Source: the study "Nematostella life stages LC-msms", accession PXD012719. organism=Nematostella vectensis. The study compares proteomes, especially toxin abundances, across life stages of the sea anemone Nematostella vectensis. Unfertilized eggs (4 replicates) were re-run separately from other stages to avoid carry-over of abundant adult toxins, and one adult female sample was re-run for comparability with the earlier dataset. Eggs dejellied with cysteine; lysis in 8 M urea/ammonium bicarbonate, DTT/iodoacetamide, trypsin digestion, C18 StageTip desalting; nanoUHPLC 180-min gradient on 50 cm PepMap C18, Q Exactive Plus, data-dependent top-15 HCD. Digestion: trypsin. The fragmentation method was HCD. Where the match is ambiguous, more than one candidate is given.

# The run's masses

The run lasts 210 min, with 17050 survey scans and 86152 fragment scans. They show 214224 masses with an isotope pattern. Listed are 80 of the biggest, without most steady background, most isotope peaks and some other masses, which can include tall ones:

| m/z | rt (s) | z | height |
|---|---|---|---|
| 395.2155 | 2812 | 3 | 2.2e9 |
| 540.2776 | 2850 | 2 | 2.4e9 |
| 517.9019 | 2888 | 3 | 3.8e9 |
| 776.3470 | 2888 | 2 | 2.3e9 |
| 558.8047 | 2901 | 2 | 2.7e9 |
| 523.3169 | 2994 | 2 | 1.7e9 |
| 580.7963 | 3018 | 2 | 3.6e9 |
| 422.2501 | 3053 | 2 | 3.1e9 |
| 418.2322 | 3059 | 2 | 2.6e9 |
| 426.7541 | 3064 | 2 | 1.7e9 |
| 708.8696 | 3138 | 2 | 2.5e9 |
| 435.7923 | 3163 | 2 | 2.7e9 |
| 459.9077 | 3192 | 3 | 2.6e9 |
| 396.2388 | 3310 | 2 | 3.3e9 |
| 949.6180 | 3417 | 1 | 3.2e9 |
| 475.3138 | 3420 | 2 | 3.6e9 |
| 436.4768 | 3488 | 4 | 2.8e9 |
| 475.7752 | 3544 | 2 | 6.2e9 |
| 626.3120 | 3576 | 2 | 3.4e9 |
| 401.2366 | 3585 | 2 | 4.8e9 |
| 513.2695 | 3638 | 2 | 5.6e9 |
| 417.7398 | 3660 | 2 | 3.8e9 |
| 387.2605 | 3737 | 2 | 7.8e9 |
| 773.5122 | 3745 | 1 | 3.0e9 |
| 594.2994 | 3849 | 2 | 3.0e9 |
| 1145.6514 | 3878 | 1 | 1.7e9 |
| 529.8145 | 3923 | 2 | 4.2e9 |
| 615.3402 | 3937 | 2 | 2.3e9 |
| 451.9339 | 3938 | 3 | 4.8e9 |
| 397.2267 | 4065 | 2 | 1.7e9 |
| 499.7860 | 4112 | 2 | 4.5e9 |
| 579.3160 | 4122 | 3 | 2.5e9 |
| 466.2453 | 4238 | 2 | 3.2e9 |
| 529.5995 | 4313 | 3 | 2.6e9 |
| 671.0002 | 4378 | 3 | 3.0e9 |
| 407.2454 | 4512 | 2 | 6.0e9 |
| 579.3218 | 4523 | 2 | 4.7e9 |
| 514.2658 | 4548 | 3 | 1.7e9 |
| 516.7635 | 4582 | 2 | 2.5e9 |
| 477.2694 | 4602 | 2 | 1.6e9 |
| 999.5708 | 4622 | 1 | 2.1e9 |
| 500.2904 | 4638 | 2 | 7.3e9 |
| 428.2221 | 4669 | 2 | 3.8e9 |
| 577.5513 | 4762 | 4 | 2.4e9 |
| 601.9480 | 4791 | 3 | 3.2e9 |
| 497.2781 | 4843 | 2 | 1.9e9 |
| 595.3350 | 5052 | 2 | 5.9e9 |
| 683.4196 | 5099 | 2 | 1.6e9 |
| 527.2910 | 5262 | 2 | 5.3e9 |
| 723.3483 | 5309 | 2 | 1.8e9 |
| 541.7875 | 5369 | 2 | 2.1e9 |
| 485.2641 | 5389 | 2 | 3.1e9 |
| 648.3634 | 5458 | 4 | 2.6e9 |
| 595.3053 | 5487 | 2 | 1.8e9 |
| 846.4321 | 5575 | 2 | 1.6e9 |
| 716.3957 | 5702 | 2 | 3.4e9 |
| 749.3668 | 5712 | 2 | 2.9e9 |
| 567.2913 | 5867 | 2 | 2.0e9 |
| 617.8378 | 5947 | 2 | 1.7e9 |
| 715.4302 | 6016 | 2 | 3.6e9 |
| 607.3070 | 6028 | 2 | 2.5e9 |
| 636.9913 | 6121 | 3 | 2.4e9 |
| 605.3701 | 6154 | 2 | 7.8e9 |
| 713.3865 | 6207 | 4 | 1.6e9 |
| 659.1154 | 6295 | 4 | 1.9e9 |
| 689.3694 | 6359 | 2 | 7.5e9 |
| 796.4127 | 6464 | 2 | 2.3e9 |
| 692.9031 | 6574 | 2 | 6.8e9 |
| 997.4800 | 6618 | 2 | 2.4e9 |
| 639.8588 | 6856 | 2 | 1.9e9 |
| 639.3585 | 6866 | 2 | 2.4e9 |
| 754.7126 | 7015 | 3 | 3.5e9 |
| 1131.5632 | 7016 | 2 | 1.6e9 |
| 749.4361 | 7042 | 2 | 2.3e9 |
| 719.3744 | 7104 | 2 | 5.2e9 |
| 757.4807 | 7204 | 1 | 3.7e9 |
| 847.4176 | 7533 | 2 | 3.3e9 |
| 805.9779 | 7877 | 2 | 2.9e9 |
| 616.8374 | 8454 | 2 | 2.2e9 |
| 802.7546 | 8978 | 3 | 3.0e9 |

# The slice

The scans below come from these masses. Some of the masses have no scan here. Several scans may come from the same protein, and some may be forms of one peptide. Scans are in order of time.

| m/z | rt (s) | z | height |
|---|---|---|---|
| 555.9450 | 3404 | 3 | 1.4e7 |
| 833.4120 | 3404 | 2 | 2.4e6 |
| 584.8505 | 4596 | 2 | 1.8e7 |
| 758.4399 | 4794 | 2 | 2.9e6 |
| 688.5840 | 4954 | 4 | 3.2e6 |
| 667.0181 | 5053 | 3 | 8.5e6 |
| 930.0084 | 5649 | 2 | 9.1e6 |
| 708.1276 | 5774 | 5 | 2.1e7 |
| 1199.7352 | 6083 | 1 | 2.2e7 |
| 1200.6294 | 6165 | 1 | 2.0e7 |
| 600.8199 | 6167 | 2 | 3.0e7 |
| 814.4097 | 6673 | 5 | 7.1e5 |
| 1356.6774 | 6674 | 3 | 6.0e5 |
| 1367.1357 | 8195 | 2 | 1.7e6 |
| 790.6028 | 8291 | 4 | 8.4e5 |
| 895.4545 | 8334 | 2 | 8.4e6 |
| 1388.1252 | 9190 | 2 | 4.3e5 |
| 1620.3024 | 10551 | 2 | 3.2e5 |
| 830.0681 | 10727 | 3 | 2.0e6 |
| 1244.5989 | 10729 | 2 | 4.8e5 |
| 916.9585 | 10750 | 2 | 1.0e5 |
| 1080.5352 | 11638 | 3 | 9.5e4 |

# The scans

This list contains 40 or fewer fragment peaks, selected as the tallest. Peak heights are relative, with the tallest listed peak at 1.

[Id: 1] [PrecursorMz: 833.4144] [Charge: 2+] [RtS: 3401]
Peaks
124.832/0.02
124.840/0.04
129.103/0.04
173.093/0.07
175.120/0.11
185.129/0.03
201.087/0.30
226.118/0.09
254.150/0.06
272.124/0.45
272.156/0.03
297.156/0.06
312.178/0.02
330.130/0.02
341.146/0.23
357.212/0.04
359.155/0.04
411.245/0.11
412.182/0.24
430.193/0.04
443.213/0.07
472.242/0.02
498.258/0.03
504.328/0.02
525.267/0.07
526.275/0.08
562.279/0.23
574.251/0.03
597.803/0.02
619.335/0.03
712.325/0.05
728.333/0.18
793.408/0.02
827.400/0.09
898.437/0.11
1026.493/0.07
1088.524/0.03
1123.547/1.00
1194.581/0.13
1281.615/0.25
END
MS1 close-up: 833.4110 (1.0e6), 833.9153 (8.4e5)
Fragment assignments:
175.12 → y1 +R
312.18 → y2 +H
411.25 → y3 +V
526.28 → y4 +D
728.33 → y6 +SD
827.40 → y7 +V
898.44 → y8 +A
1026.49 → y9 +Q
1123.55 → y10 +P
562.28 → y10^2
1194.58 → y11 +A
597.80 → y11^2
1281.62 → y12 +S
201.09 → b2 +AE
272.12 → b3 +A
472.24 → b5 +LS
525.27 → b6-H2O
173.09 → a2
185.13 → AL internal
226.12 → PQ internal
297.16 → APQ internal
330.13 → DDV internal
Assignment: AEALSAPQAVSDDVHR, almost certain, 99%

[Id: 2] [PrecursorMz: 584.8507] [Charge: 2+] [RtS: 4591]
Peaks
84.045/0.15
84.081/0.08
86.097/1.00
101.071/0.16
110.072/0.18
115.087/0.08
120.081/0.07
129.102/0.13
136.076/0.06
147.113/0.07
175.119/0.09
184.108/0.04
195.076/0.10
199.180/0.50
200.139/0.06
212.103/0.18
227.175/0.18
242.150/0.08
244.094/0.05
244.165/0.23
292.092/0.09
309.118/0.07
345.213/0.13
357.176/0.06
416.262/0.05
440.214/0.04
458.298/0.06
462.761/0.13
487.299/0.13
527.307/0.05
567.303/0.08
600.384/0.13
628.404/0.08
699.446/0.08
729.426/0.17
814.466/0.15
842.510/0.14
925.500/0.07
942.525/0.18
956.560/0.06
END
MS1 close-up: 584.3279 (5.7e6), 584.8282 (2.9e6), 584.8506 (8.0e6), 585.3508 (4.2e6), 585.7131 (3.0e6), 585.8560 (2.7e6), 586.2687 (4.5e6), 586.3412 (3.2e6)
Fragment assignments:
147.11 → y1 +K
244.17 → y2 +P
345.21 → y3 +T
458.30 → y4 +L
628.40 → y6 +GI
699.45 → y7 +A
814.47 → y8 +D
942.53 → y9 +Q
227.18 → b2 +IL
129.10 → y1-H2O
925.50 → y9-NH3
462.76 → y9-H2O^2
199.18 → a2
242.15 → LQ internal
244.09 → QD internal
357.18 → LQD internal
84.05 → Q-NH3 immonium
84.08 → K-NH3 immonium
86.10 → L/I immonium
101.07 → Q immonium
Assignment: ILQDAGILTPK, almost certain, 99%

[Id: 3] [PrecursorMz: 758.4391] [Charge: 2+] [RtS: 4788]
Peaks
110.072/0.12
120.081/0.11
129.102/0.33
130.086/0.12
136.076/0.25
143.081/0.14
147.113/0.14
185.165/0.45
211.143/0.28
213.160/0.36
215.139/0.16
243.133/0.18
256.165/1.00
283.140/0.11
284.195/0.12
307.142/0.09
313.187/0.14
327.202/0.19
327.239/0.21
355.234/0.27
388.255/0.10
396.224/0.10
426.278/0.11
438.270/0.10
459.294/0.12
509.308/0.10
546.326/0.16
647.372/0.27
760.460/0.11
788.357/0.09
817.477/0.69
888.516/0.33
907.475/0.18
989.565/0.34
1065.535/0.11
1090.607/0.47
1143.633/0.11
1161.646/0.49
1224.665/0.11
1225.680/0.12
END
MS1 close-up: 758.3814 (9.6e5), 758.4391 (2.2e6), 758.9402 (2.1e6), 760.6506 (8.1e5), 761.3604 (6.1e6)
Fragment assignments:
147.11 → y1 +K
388.26 → y3 +QL
459.29 → y4 +A
546.33 → y5 +S
647.37 → y6 +T
760.46 → y7 +I
817.48 → y8 +G
888.52 → y9 +A
989.57 → y10 +T
1090.61 → y11 +T
1161.65 → y12 +A
143.08 → b2 +AA
256.17 → b3 +L
355.23 → b4 +V
129.10 → y1-H2O
130.09 → y1-NH3
1143.63 → y12-H2O
509.31 → b6-H2O
327.24 → a4
185.17 → LV-CO internal
213.16 → LV internal
215.14 → IT internal
284.20 → ALV internal
313.19 → AQL internal
Assignment: AALVATTAGITSAQLK, almost certain, 99%

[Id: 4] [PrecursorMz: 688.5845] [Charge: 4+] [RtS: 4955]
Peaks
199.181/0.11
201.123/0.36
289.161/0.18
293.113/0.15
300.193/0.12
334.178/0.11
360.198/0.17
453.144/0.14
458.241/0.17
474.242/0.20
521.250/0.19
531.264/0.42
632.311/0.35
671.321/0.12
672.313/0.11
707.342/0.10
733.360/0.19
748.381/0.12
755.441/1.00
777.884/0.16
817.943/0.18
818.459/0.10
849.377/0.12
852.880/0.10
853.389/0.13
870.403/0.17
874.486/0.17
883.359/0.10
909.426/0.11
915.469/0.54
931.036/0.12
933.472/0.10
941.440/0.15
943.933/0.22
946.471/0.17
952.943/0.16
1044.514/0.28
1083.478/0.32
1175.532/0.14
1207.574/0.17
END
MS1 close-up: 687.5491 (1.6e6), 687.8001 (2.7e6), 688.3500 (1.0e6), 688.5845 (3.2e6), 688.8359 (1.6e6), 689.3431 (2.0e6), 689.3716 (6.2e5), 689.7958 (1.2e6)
Fragment assignments:
289.16 → y3 +GGR
360.20 → y4 +A
474.24 → y5 +N
531.26 → y6 +G
632.31 → y7 +T
733.36 → y8 +T
933.47 → y10 +SL
777.88 → y17^2
201.12 → b2 +SL
300.19 → b3 +V
1083.48 → b10
852.88 → b17^2
909.43 → b18^2 +L
952.94 → b19^2 +S
915.47 → y10-H2O
943.93 → b19-H2O^2
853.39 → b17^2 iso1
Assignment: SLVVHEGMDDLGAGGHELSLTTGNAGGR selected as M+1, highly likely, 90%

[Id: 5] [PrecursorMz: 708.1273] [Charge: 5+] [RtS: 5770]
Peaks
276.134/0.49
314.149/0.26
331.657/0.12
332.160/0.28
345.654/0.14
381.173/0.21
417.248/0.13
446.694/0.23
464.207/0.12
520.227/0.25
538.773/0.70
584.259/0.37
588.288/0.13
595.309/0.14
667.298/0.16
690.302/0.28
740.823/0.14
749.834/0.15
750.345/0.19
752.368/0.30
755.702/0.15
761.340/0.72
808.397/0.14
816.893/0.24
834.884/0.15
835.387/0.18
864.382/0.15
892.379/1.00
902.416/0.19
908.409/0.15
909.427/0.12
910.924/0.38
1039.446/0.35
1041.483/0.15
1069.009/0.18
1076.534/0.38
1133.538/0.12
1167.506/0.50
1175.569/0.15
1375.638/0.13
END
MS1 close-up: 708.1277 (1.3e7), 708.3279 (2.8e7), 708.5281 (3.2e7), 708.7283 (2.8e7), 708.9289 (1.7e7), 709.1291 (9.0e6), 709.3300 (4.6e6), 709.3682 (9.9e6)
Fragment assignments: none
Assignment: unknown

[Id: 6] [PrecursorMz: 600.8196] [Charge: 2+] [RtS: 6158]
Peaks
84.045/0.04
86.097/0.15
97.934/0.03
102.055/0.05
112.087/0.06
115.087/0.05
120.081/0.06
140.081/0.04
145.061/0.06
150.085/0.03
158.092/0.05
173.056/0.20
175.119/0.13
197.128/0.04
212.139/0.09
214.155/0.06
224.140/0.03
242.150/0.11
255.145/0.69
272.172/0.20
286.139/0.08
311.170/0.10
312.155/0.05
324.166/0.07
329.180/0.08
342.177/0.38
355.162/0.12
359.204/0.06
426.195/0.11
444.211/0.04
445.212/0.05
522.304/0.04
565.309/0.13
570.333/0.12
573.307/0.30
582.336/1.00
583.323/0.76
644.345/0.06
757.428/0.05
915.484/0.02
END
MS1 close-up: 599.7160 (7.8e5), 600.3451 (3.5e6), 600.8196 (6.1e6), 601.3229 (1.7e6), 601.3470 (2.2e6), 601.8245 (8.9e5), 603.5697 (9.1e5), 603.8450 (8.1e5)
Fragment assignments:
573.31 → y5
644.35 → y6 +A
757.43 → y7 +L
173.06 → b1 +(carb)-E
286.14 → b2 +I
444.21 → b4 +SA
355.16 → b3-H2O
426.20 → b4-H2O
145.06 → a1
84.05 → E-H2O immonium
86.10 → L/I immonium
102.06 → E immonium
Assignment: (carb)-EISALAPPTMK, highly likely, 90%

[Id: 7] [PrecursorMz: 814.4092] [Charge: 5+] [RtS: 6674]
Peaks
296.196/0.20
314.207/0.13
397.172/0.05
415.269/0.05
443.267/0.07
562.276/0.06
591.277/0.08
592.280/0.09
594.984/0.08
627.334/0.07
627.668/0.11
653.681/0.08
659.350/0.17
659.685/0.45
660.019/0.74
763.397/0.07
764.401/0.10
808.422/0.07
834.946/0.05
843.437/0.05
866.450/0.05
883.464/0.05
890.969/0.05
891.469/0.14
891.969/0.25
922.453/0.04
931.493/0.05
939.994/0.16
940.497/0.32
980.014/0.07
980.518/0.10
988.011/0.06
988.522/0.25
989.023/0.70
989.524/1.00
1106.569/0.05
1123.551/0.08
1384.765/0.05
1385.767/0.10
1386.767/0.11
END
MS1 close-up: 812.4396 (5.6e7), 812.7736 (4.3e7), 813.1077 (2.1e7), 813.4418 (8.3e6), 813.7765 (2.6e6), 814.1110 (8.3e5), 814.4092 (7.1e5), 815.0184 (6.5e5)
Fragment assignments: none
Assignment: no confident match

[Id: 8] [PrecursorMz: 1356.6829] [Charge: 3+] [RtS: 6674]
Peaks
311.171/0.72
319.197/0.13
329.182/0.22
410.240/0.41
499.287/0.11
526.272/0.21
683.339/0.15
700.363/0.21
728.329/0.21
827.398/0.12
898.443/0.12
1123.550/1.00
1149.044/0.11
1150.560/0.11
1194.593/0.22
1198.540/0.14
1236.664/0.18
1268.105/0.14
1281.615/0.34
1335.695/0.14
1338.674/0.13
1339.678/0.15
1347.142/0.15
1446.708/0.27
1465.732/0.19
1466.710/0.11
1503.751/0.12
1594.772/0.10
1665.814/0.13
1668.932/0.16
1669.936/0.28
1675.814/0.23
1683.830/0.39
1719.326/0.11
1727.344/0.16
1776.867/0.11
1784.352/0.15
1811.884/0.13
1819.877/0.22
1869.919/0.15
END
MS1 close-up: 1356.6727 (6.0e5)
Fragment assignments:
526.27 → y4
728.33 → y6 +SD
827.40 → y7 +V
898.44 → y8 +A
1123.55 → y10 +PQ
1194.59 → y11 +A
1281.62 → y12 +S
1465.73 → y14 +AL
1594.77 → y15 +E
1665.81 → y16 +A
1446.71 → y27^2
1683.83 → y31^2
1727.34 → y32^2 +S
1784.35 → y33^2 +N
1819.88 → y34^2 +A
329.18 → b3 +NLT
499.29 → b5 +VA
700.36 → b7 +NS
1776.87 → y17-NH3
311.17 → b3-H2O
410.24 → b4-H2O
683.34 → b7-NH3
Assignment: NLTVANSPYTINQDDANTIINKAEALSAPQAVSDDVHR selected as M+2, highly likely, 90%

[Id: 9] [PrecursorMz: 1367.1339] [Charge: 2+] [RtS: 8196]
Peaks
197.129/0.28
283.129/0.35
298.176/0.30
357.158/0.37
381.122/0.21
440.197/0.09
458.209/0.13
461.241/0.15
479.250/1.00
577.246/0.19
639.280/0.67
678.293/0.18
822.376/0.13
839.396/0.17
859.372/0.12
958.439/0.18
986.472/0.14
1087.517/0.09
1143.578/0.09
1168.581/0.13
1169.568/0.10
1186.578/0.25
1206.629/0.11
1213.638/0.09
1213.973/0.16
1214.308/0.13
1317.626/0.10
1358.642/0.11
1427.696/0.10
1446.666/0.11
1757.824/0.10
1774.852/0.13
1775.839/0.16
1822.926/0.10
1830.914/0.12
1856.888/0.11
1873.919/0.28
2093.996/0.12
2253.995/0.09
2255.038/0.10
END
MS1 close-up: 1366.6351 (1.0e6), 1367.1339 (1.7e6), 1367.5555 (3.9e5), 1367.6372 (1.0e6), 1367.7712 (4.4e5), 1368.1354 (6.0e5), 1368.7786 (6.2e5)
Fragment assignments: none
Assignment: not identified

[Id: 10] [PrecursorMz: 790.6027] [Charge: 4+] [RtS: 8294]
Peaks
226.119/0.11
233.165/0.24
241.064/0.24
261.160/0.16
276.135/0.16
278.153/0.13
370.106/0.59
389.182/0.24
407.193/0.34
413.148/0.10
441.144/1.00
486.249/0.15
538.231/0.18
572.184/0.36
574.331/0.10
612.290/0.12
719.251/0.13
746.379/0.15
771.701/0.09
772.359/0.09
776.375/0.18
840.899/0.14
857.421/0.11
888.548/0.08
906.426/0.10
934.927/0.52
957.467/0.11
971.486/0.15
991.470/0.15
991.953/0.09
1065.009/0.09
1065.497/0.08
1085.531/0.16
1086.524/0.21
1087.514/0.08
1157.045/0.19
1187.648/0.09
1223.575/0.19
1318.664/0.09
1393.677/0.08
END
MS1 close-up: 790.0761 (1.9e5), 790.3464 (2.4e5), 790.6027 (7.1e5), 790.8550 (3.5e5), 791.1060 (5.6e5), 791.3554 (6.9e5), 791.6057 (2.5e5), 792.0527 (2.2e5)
Fragment assignments:
278.15 → y2 +MK
957.47 → y8
1223.58 → y10 +HE
612.29 → y10^2
1393.68 → y12 +GI
776.38 → y14^2 +SA
840.90 → y15^2 +E
906.43 → y16^2 +M
934.93 → y17^2 +G
991.47 → y18^2 +L
1065.01 → y19^2 +F
1157.05 → y21^2 +PS
771.70 → y21^3
241.06 → b2 +C(pyrocam)P
370.11 → b3 +E
441.14 → b4 +A
572.18 → b5 +M
719.25 → b6 +F
413.15 → a4
226.12 → QP internal
233.17 → FL-CO internal
261.16 → FL internal
276.14 → FQ internal
Assignment: C(pyrocam)PEAMFQPSFLGMESAGIHETTYNSIMK, more likely than not, 75%; or anything else, less likely, 25%

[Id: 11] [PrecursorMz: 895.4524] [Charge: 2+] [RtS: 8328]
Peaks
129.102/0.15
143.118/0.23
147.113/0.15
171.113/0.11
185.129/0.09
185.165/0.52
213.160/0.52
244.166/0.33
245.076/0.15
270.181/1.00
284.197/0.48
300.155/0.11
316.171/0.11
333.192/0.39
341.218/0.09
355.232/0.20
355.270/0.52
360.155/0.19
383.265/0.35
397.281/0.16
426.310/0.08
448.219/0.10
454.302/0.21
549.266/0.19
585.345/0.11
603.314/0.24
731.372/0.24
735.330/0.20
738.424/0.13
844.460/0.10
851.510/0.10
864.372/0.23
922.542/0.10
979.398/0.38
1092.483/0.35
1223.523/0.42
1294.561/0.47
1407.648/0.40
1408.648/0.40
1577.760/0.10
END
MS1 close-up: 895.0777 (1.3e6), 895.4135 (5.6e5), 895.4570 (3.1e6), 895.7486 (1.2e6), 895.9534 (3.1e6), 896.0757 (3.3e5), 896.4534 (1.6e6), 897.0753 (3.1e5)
Fragment assignments:
147.11 → y1 +K
333.19 → y2 +W
448.22 → y3 +D
549.27 → y4 +T
735.33 → y6 +GE
864.37 → y7 +E
979.40 → y8 +D
1092.48 → y9 +I
1223.52 → y10 +M
1294.56 → y11 +A
1407.65 → y12 +L
1577.76 → y14 +GI
213.16 → b2 +VL
270.18 → b3 +G
383.27 → b4 +I
129.10 → y1-H2O
185.17 → a2
355.27 → a4
143.12 → LG-CO internal
171.11 → LG internal
185.13 → LA internal
245.08 → DE internal
284.20 → LGI internal
316.17 → LAM internal
355.23 → GILA internal
397.28 → LGIL internal
1408.65 → y12 iso1
Assignment: VLGILAMIDEGETDWK, almost certain, 99%

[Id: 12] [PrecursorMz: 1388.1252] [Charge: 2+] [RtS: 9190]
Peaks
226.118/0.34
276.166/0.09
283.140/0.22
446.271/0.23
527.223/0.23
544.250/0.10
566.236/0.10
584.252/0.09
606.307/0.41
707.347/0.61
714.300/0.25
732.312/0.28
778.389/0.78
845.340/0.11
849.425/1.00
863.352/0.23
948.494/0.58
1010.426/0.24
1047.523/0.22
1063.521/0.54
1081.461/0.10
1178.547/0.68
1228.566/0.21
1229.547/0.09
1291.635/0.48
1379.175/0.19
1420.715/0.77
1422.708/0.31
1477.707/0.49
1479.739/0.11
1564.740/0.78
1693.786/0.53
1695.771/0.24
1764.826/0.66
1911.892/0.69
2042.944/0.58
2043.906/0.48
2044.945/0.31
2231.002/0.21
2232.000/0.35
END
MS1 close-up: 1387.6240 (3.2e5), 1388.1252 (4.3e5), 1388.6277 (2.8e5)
Fragment assignments:
276.17 → y2 +TR
446.27 → y4 +GL
606.31 → y5 +C(cam)
707.35 → y6 +T
778.39 → y7 +A
849.43 → y8 +A
948.49 → y9 +V
1063.52 → y10 +D
1178.55 → y11 +D
1291.64 → y12 +I
1477.71 → y13 +W
1564.74 → y14 +S
1693.79 → y15 +E
1764.83 → y16 +A
1911.89 → y17 +F
2042.94 → y18 +M
2231.00 → y20 +GM
1228.57 → y22^2 +PQ
544.25 → b6
732.31 → b8 +GM
863.35 → b9 +M
1010.43 → b10 +F
1081.46 → b11 +A
527.22 → b6-NH3
584.25 → b7-NH3
714.30 → b8-H2O
845.34 → b9-H2O
226.12 → PQ internal
283.14 → GPQ internal
2232.00 → y20 iso1
Assignment: GFGGPQGMMFAESWIDDVAATC(cam)GLTR selected as M+1, almost certain, 99%

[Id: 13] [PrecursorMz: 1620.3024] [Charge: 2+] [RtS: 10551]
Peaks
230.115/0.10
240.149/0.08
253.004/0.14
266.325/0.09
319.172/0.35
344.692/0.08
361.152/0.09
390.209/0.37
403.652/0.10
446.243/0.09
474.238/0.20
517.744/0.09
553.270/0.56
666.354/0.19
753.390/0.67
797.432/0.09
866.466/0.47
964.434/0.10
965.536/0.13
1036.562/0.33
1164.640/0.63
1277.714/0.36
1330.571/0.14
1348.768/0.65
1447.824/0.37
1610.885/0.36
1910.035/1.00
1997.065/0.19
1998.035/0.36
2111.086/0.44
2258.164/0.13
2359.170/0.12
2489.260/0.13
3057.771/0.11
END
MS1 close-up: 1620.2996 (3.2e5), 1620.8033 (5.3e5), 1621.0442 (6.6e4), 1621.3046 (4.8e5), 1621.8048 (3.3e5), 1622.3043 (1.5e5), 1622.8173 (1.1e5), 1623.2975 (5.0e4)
Fragment assignments:
319.17 → y3 +SGR
390.21 → y4 +A
553.27 → y5 +Y
666.35 → y6 +L
753.39 → y7 +S
866.47 → y8 +L
965.54 → y9 +V
1036.56 → y10 +A
1164.64 → y11 +Q
1277.71 → y12 +I
1348.77 → y13 +A
1447.82 → y14 +V
1610.89 → y15 +Y
1910.04 → y18 +PAM
1997.07 → y19 +S
2111.09 → y20 +N
2258.16 → y21 +F
2359.17 → y22 +T
361.15 → b3 +MTQ
474.24 → b4 +I
1330.57 → b11
797.43 → y15-NH3^2
964.43 → b8-H2O
446.24 → a4
230.12 → TQ internal
Assignment: MTQIMFETFNSPAMYVAIQAVLSLYASGR, almost certain, 99%

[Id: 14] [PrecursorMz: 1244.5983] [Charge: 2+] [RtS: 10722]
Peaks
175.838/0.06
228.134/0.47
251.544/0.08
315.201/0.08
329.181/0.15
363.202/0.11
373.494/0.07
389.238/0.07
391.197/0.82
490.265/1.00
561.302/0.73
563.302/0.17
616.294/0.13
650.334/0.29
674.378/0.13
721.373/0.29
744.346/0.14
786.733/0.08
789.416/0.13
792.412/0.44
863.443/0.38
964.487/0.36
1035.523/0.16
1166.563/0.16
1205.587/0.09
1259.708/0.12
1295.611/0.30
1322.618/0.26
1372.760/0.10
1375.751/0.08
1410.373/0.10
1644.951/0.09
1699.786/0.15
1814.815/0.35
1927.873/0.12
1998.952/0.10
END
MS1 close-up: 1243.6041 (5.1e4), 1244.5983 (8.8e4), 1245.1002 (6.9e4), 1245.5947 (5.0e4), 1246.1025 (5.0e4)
Fragment assignments:
389.24 → y3 +LEK
563.30 → y5 +SS
650.33 → y6 +S
721.37 → y7 +A
792.41 → y8 +A
863.44 → y9 +A
964.49 → y10 +T
1035.52 → y11 +A
1166.56 → y12 +M
1295.61 → y13 +E
1699.79 → y16 +FEQ
1814.82 → y17 +D
1927.87 → y18 +L
1998.95 → y19 +A
228.13 → b2 +(carb)-LA
391.20 → b3 +Y
490.27 → b4 +V
561.30 → b5 +A
674.38 → b6 +L
789.42 → b7 +D
1322.62 → b11
363.20 → a3
Assignment: (carb)-LAYVALDFEQEMATAAASSSLEK, highly likely, 90%

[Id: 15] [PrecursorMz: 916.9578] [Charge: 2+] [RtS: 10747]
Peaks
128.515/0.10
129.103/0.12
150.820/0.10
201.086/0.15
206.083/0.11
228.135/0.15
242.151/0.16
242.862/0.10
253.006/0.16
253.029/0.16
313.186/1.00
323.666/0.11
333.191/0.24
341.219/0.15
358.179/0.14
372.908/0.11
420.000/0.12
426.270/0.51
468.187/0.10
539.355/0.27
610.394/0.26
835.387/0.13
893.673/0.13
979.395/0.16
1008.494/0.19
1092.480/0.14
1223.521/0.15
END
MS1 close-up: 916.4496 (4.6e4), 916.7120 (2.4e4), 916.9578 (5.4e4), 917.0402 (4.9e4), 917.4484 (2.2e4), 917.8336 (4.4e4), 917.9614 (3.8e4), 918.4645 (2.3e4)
Fragment assignments:
333.19 → y2 +WK
979.40 → y8
1092.48 → y9 +I
1223.52 → y10 +M
313.19 → b3 +(carb)-VLG
426.27 → b4 +I
539.36 → b5 +L
610.39 → b6 +A
129.10 → y1-H2O
Assignment: (carb)-VLGILAMIDEGETDWK, about even, 40%; or anything else, about even, 60%

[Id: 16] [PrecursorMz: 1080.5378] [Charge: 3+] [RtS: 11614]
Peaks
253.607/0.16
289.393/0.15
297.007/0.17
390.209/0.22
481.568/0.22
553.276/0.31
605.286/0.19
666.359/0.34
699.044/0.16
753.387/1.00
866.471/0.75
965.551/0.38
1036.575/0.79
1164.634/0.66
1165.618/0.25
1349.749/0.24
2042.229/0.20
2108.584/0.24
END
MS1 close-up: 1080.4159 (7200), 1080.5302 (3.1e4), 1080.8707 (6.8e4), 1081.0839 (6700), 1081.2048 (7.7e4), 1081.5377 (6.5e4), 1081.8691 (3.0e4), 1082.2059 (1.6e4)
Same neutral mass as scan 13, at another charge, but 18 min later. Shared peaks include that scan's y4, y5, y6, y7, y8, y9, y10 and y11.
Fragment assignments:
390.21 → y4
553.28 → y5 +Y
666.36 → y6 +L
753.39 → y7 +S
866.47 → y8 +L
965.55 → y9 +V
1036.58 → y10 +A
1164.63 → y11 +Q
605.29 → b5
Assignment: MTQIMFETFNSPAMYVAIQAVLSLYASGR, highly likely, 90%

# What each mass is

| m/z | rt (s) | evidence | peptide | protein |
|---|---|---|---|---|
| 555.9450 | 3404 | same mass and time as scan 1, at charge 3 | AEALSAPQAVSDDVHR | Inorganic pyrophosphatase (A7SNY2) |
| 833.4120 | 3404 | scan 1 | AEALSAPQAVSDDVHR | Inorganic pyrophosphatase (A7SNY2) |
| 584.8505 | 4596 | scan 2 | ILQDAGILTPK | Succinate--CoA ligase [ADP-forming] subunit beta, mitochondrial (A7S8F2) |
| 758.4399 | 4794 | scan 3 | AALVATTAGITSAQLK | COMM domain-containing protein (A7RVQ2) |
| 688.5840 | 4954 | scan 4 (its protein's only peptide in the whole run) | SLVVHEGMDDLGAGGHELSLTTGNAGGR selected as M+1 | Superoxide dismutase [Cu-Zn] (A7S2P3) (rests on one peptide) |
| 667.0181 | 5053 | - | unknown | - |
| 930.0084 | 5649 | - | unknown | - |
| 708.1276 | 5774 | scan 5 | unknown | - |
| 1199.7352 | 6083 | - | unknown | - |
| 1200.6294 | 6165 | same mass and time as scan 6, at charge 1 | (carb)-EISALAPPTMK | Actin (A7SEB1) |
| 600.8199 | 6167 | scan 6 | (carb)-EISALAPPTMK | Actin (A7SEB1) |
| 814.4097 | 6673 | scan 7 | unknown | - |
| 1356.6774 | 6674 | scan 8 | NLTVANSPYTINQDDANTIINKAEALSAPQAVSDDVHR selected as M+2 | Inorganic pyrophosphatase (A7SNY2) |
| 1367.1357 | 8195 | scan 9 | unknown | - |
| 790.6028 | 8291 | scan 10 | C(pyrocam)PEAMFQPSFLGMESAGIHETTYNSIMK (uncertain) | Actin (A7SEB1), if the peptide is right |
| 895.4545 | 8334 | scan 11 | VLGILAMIDEGETDWK | Inorganic pyrophosphatase (A7SNY2) |
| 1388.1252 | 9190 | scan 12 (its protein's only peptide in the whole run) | GFGGPQGMMFAESWIDDVAATC(cam)GLTR selected as M+1 | Aldehyde oxidase/xanthine dehydrogenase a/b hammerhead domain-containing protein (A7SQY6) (rests on one peptide) |
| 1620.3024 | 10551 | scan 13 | MTQIMFETFNSPAMYVAIQAVLSLYASGR | Actin (A7SEB1) |
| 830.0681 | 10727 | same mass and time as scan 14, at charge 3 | (carb)-LAYVALDFEQEMATAAASSSLEK | Actin (A7SEB1) |
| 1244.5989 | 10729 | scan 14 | (carb)-LAYVALDFEQEMATAAASSSLEK | Actin (A7SEB1) |
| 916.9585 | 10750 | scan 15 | (carb)-VLGILAMIDEGETDWK (only a guess) | Inorganic pyrophosphatase (A7SNY2), if the peptide is right |
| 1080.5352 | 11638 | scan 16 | MTQIMFETFNSPAMYVAIQAVLSLYASGR | Actin (A7SEB1) |

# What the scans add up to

- Scans 1, 8 and 11: 3 peptides of Inorganic pyrophosphatase (NEMVEDRAFT_v1g191879, A7SNY2). These scans cover residues 141-156 and 246-283 of its 290 residues. Scan 15 may belong here too.
- Scans 6, 13, 14 and 16: 3 peptides of Actin (NEMVEDRAFT_v1g169611, A7SEB1). These scans cover residues 119-147, 216-238 and 316-326 of its 375 residues. Scan 10 may belong here too.